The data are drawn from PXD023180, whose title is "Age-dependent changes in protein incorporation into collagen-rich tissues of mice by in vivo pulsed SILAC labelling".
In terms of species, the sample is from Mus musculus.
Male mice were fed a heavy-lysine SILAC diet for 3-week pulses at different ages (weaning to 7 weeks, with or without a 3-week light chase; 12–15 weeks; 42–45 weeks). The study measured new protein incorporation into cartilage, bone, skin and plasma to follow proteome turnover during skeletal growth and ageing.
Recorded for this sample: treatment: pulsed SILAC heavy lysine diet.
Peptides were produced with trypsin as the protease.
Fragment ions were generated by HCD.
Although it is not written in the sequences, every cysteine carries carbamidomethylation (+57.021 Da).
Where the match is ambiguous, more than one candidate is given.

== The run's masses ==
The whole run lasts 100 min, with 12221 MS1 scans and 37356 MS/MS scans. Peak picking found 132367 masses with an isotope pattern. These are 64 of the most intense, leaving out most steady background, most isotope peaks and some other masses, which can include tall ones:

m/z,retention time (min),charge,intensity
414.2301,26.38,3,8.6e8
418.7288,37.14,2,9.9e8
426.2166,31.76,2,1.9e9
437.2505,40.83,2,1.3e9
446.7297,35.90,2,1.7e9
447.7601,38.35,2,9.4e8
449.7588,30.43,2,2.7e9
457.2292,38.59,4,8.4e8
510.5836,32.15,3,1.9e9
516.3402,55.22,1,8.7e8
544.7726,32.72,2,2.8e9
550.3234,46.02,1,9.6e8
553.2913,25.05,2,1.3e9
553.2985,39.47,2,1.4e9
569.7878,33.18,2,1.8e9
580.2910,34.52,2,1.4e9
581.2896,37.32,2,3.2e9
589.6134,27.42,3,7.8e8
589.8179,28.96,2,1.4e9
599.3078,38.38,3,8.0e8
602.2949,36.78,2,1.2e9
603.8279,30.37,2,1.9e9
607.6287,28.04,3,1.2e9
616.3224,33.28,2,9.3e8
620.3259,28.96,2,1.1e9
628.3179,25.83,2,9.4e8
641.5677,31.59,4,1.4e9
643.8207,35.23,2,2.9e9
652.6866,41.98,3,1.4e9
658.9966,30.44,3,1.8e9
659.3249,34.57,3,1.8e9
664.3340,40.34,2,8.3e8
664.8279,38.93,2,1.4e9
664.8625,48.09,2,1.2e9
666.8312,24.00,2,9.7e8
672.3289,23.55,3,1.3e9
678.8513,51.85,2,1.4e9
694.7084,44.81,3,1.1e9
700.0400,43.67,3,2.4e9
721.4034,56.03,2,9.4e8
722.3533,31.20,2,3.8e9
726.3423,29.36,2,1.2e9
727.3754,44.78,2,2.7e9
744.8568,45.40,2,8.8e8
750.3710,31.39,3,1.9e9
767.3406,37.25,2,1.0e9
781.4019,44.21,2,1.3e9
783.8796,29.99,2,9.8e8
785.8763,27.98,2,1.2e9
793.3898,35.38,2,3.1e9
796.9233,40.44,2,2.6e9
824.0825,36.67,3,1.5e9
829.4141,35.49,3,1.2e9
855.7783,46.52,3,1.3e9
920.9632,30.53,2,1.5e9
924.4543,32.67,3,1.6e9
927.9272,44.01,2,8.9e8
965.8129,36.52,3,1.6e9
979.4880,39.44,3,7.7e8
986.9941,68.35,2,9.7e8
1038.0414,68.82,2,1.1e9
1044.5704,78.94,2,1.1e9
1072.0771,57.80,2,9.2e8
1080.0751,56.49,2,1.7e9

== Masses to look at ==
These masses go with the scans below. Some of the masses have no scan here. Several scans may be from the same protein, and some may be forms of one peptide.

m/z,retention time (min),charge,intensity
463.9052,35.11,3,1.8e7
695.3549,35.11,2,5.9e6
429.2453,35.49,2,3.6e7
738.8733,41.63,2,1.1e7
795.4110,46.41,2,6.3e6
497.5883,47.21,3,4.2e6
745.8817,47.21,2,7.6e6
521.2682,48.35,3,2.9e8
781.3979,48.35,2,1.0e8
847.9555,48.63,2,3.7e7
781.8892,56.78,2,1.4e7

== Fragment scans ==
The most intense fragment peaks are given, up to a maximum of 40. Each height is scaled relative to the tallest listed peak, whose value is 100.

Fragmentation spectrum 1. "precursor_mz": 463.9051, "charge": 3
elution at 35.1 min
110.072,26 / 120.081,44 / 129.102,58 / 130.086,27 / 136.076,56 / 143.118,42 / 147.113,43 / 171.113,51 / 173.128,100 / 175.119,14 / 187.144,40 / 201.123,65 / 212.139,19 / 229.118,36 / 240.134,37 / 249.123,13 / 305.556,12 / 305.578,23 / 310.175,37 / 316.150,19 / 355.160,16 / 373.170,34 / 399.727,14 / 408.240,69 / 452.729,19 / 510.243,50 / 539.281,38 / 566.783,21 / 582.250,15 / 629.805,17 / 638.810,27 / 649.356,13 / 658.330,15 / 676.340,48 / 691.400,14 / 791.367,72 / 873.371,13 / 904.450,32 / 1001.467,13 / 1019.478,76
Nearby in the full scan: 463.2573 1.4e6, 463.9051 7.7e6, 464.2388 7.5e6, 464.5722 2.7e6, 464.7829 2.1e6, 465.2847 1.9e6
Leading candidate: LGSIDIDHTQYK - 99%
Labelled peaks:
110.072,26 imm. H / 120.081,44 none / 129.102,58 y1-H2O+ / 130.086,27 y1-NH3+ / 136.076,56 imm. Y / 143.118,42 a2+ / 147.113,43 y1+ / 171.113,51 b2+ / 173.128,100 int(SI-CO) / 175.119,14 none / 187.144,40 none / 201.123,65 int(SI) / 212.139,19 none / 229.118,36 int(ID) / 240.134,37 b3-H2O+ / 249.123,13 none / 305.556,12 none / 305.578,23 none / 310.175,37 y2+ / 316.150,19 int(SID) / 355.160,16 none / 373.170,34 int(GSID) / 399.727,14 none / 408.240,69 none / 452.729,19 y7++ / 510.243,50 y8++ / 539.281,38 y4+ / 566.783,21 y9++ / 582.250,15 none / 629.805,17 y11-H2O++ / 638.810,27 y11++ / 649.356,13 none / 658.330,15 y5-H2O+ / 676.340,48 y5+ / 691.400,14 none / 791.367,72 y6+ / 873.371,13 none / 904.450,32 y7+ / 1001.467,13 y8-H2O+ / 1019.478,76 y8+

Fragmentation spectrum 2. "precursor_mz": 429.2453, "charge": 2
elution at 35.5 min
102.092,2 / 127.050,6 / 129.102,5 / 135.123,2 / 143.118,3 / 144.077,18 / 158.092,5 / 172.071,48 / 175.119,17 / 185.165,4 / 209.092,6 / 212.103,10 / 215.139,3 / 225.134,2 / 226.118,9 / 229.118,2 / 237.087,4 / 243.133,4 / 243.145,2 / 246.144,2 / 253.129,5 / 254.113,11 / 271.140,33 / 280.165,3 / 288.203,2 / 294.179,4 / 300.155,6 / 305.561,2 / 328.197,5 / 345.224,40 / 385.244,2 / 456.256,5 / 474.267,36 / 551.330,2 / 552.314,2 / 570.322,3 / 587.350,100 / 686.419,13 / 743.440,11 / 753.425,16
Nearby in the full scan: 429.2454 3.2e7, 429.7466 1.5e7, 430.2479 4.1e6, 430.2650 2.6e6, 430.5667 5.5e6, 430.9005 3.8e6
Leading candidate: NGVLEGIR - 99%
Labelled peaks:
102.092,2 none / 127.050,6 none / 129.102,5 none / 135.123,2 none / 143.118,3 none / 144.077,18 a2+ / 158.092,5 y1-NH3+ / 172.071,48 b2+ / 175.119,17 y1+ / 185.165,4 none / 209.092,6 none / 212.103,10 none / 215.139,3 int(LE-CO) / 225.134,2 none / 226.118,9 none / 229.118,2 none / 237.087,4 none / 243.133,4 int(LE) / 243.145,2 a3+ / 246.144,2 none / 253.129,5 b3-H2O+ / 254.113,11 b3-NH3+ / 271.140,33 b3+ / 280.165,3 none / 288.203,2 y2+ / 294.179,4 y5++ / 300.155,6 int(LEG) / 305.561,2 none / 328.197,5 y3-NH3+ / 345.224,40 y3+ / 385.244,2 none / 456.256,5 y4-H2O+ / 474.267,36 y4+ / 551.330,2 none / 552.314,2 none / 570.322,3 y5-NH3+ / 587.350,100 y5+ / 686.419,13 y6+ / 743.440,11 y7+ / 753.425,16 none

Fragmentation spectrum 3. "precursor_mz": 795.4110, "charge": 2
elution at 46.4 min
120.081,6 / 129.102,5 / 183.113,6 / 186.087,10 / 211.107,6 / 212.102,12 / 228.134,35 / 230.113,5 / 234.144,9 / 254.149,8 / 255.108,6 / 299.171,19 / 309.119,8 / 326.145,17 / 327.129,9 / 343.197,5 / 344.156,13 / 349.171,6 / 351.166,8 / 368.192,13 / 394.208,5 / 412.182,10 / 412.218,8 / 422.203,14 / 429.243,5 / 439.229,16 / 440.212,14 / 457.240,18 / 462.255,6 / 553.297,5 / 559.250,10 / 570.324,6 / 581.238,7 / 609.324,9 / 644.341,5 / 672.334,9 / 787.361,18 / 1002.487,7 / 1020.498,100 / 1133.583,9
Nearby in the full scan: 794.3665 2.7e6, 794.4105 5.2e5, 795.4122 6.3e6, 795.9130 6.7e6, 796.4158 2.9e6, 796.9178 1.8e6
Leading candidate: LNASAIPEGQFIDSK - 99%
Labelled peaks:
120.081,6 imm. F / 129.102,5 y1-H2O+ / 183.113,6 none / 186.087,10 int(NA) / 211.107,6 b2-NH3+ / 212.102,12 int(ASA-H2O) / 228.134,35 b2+ / 230.113,5 int(ASA) / 234.144,9 y2+ / 254.149,8 none / 255.108,6 none / 299.171,19 b3+ / 309.119,8 none / 326.145,17 none / 327.129,9 none / 343.197,5 int(ASAI) / 344.156,13 int(NASA) / 349.171,6 y3+ / 351.166,8 none / 368.192,13 b4-H2O+ / 394.208,5 none / 412.182,10 int(PEGQ) / 412.218,8 none / 422.203,14 none / 429.243,5 a5+ / 439.229,16 b5-H2O+ / 440.212,14 b5-NH3+ / 457.240,18 b5+ / 462.255,6 y4+ / 553.297,5 b6-NH3+ / 559.250,10 int(PEGQF) / 570.324,6 b6+ / 581.238,7 none / 609.324,9 y5+ / 644.341,5 none / 672.334,9 int(PEGQFI) / 787.361,18 none / 1002.487,7 y9-H2O+ / 1020.498,100 y9+ / 1133.583,9 y10+

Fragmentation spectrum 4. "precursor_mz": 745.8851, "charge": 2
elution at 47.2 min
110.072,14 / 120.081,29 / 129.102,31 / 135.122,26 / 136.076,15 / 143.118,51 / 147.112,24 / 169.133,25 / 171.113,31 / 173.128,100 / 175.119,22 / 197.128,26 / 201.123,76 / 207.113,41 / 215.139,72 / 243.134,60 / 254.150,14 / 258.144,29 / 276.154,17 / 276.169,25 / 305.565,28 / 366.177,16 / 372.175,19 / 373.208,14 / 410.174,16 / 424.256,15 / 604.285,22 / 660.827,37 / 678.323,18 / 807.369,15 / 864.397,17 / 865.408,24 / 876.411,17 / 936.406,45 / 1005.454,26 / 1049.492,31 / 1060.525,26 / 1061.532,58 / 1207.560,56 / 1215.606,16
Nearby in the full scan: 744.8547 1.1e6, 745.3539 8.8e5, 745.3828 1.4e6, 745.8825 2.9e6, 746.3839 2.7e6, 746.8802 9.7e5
Leading candidate: GLLGTLEEMRDEK - 90%
Labelled peaks:
110.072,14 none / 120.081,29 none / 129.102,31 y1-H2O+ / 135.122,26 none / 136.076,15 none / 143.118,51 a2+ / 147.112,24 y1+ / 169.133,25 none / 171.113,31 b2+ / 173.128,100 none / 175.119,22 none / 197.128,26 none / 201.123,76 none / 207.113,41 none / 215.139,72 none / 243.134,60 none / 254.150,14 none / 258.144,29 y2-H2O+ / 276.154,17 y2+ / 276.169,25 none / 305.565,28 none / 366.177,16 none / 372.175,19 int(LEE) / 373.208,14 none / 410.174,16 none / 424.256,15 b5-H2O+ / 604.285,22 y10++ / 660.827,37 y11++ / 678.323,18 y5+ / 807.369,15 y6+ / 864.397,17 none / 865.408,24 none / 876.411,17 none / 936.406,45 y7+ / 1005.454,26 none / 1049.492,31 y8+ / 1060.525,26 none / 1061.532,58 none / 1207.560,56 y10+ / 1215.606,16 b11+

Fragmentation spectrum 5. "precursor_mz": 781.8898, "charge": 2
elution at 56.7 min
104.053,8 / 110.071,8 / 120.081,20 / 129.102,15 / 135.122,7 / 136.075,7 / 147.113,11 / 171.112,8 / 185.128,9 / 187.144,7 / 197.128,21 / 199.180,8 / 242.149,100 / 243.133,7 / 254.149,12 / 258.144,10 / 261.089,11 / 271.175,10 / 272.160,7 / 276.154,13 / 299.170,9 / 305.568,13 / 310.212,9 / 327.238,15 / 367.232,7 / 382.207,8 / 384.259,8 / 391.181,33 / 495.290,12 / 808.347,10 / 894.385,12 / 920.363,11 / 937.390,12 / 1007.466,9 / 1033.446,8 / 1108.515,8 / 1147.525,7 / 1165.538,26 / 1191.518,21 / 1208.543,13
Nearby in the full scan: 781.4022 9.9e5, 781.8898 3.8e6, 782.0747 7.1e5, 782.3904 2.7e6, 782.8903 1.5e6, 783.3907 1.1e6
Leading candidate: AGLLGTLEEMR[Deamidated]DEK - 90%
Labelled peaks:
104.053,8 imm. M / 110.071,8 none / 120.081,20 none / 129.102,15 y1-H2O+ / 135.122,7 none / 136.075,7 none / 147.113,11 y1+ / 171.112,8 int(GL) / 185.128,9 none / 187.144,7 none / 197.128,21 none / 199.180,8 none / 242.149,100 b3+ / 243.133,7 int(LE) / 254.149,12 int(LGT-H2O) / 258.144,10 y2-H2O+ / 261.089,11 int(EM) / 271.175,10 none / 272.160,7 int(LGT) / 276.154,13 y2+ / 299.170,9 none / 305.568,13 none / 310.212,9 none / 327.238,15 none / 367.232,7 none / 382.207,8 none / 384.259,8 none / 391.181,33 y3+ / 495.290,12 b6-H2O+ / 808.347,10 y6+ / 894.385,12 none / 920.363,11 y7-NH3+ / 937.390,12 y7+ / 1007.466,9 none / 1033.446,8 y8-NH3+ / 1108.515,8 none / 1147.525,7 none / 1165.538,26 none / 1191.518,21 y10-NH3+ / 1208.543,13 y10+

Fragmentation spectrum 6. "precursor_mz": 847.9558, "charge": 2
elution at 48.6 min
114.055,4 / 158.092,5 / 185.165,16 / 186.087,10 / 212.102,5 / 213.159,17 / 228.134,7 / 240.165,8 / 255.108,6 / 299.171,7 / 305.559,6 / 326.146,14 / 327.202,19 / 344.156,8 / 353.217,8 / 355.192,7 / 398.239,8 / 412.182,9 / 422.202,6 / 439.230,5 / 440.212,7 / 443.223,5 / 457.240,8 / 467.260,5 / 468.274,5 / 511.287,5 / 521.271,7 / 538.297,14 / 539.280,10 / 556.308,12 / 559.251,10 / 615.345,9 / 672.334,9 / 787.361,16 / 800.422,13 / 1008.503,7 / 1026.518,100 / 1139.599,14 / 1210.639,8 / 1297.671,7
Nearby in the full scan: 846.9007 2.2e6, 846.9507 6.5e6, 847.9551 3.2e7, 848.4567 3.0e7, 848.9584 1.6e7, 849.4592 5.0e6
Leading candidate: VLNASAIPEGQFIDSK[Label:13C(6)] - 99%
Labelled peaks:
114.055,4 none / 158.092,5 int(NA-CO) / 185.165,16 a2+ / 186.087,10 int(NA) / 212.102,5 none / 213.159,17 b2+ / 228.134,7 int(LN) / 240.165,8 y2+ / 255.108,6 none / 299.171,7 int(LNA) / 305.559,6 none / 326.146,14 none / 327.202,19 b3+ / 344.156,8 int(NASA) / 353.217,8 none / 355.192,7 y3+ / 398.239,8 b4+ / 412.182,9 int(PEGQ) / 422.202,6 none / 439.230,5 none / 440.212,7 none / 443.223,5 none / 457.240,8 none / 467.260,5 b5-H2O+ / 468.274,5 y4+ / 511.287,5 none / 521.271,7 none / 538.297,14 b6-H2O+ / 539.280,10 b6-NH3+ / 556.308,12 b6+ / 559.251,10 int(PEGQF) / 615.345,9 y5+ / 672.334,9 int(PEGQFI) / 787.361,16 none / 800.422,13 y7+ / 1008.503,7 y9-H2O+ / 1026.518,100 y9+ / 1139.599,14 y10+ / 1210.639,8 y11+ / 1297.671,7 y12+

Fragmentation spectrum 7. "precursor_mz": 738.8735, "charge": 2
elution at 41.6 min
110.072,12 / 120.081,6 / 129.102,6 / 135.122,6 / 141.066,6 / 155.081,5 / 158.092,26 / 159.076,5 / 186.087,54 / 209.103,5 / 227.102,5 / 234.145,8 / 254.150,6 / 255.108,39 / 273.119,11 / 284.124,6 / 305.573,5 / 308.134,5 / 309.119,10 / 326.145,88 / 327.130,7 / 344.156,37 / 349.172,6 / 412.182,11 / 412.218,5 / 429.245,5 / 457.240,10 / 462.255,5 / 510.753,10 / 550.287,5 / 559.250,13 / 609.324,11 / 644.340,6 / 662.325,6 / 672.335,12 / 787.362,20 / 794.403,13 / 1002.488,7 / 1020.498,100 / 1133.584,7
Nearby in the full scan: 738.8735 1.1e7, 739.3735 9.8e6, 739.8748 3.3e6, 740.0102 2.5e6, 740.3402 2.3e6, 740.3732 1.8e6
Compared with scan 3, the neutral mass is about 113.07 Da lighter. The peaks in common include that scan's y2+, y3+, y4+, y5+, y9+ and y10+. Moved by the same mass: that scan's b5+ to 344.156 (b4+ here), b6+ to 457.240 (b5+ here).
Leading candidate: NASAIPEGQFIDSK - 99%
Labelled peaks:
110.072,12 none / 120.081,6 imm. F / 129.102,6 y1-H2O+ / 135.122,6 none / 141.066,6 int(AS-H2O) / 155.081,5 none / 158.092,26 a2+ / 159.076,5 int(AS) / 186.087,54 b2+ / 209.103,5 none / 227.102,5 int(PE) / 234.145,8 y2+ / 254.150,6 none / 255.108,39 b3-H2O+ / 273.119,11 b3+ / 284.124,6 int(PEG) / 305.573,5 none / 308.134,5 none / 309.119,10 none / 326.145,88 b4-H2O+ / 327.130,7 b4-NH3+ / 344.156,37 b4+ / 349.172,6 y3+ / 412.182,11 int(PEGQ) / 412.218,5 none / 429.245,5 a5+ / 457.240,10 b5+ / 462.255,5 y4+ / 510.753,10 y9++ / 550.287,5 none / 559.250,13 int(PEGQF) / 609.324,11 y5+ / 644.340,6 none / 662.325,6 none / 672.335,12 int(PEGQFI) / 787.362,20 none / 794.403,13 y7+ / 1002.488,7 y9-H2O+ / 1020.498,100 y9+ / 1133.584,7 y10+

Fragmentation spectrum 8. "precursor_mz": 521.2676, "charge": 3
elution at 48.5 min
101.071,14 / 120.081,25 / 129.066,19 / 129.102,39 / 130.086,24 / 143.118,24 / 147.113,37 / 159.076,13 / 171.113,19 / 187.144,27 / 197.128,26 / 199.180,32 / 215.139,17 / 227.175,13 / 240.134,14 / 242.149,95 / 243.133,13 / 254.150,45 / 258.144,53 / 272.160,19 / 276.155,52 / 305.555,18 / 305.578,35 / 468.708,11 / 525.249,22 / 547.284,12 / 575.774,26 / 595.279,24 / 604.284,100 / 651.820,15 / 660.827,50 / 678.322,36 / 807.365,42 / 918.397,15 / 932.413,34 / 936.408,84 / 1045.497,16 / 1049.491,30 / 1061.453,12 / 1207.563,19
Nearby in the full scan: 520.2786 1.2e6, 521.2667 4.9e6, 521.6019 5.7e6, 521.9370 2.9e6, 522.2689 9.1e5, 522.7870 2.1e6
Compared with scan 5, the neutral mass is about 0.98 Da lighter. Shared peaks include scan 5's b3+, y1+ and y2+. Shifted by that mass: that scan's y6+ to 807.365, y7+ to 936.408, y10+ to 1207.563.
Leading candidate: AGLLGTLEEMRDEK - 99%
Labelled peaks:
101.071,14 a2+ / 120.081,25 none / 129.066,19 b2+ / 129.102,39 y1-H2O+ / 130.086,24 y1-NH3+ / 143.118,24 int(GL-CO) / 147.113,37 y1+ / 159.076,13 int(GT) / 171.113,19 int(GL) / 187.144,27 int(TL-CO) / 197.128,26 int(TL-H2O) / 199.180,32 int(LL-CO) / 215.139,17 int(TL) / 227.175,13 int(LL) / 240.134,14 none / 242.149,95 b3+ / 243.133,13 int(LE) / 254.150,45 int(LGT-H2O) / 258.144,53 y2-H2O+ / 272.160,19 int(LGT) / 276.155,52 y2+ / 305.555,18 none / 305.578,35 none / 468.708,11 y7++ / 525.249,22 y8++ / 547.284,12 y4+ / 575.774,26 y9++ / 595.279,24 y10-H2O++ / 604.284,100 y10++ / 651.820,15 y11-H2O++ / 660.827,50 y11++ / 678.322,36 y5+ / 807.365,42 y6+ / 918.397,15 y7-H2O+ / 932.413,34 none / 936.408,84 y7+ / 1045.497,16 none / 1049.491,30 y8+ / 1061.453,12 none / 1207.563,19 y10+

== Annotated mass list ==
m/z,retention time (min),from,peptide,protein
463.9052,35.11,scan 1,LGSIDIDHTQYK,Myh4 (or a close relative)
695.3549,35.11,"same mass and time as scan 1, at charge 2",LGSIDIDHTQYK,Myh4 (or a close relative)
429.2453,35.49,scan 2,NGVLEGIR,Myh4 (or a close relative)
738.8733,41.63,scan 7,NASAIPEGQFIDSK,Myh4 (or a close relative)
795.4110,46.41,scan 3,LNASAIPEGQFIDSK,Myh4 (or a close relative)
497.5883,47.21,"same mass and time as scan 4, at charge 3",GLLGTLEEMRDEK,Myh4
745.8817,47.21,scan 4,GLLGTLEEMRDEK,Myh4
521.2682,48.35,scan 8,AGLLGTLEEMRDEK,Myh4
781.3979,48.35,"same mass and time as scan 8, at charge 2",AGLLGTLEEMRDEK,Myh4
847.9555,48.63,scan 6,VLNASAIPEGQFIDSK[Label:13C(6)],Myh4 (or a close relative)
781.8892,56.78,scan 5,AGLLGTLEEMR[Deamidated]DEK,Myh4

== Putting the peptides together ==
- Scans 1, 2, 3, 4, 5, 6, 7 and 8: 7 peptides of Myosin-4 (Myh4, Q5SX39). These scans cover residues 700-707, 728-743, 750-761 and 771-784 of its 1939 residues. 5 of the peptides could also come from a close relative.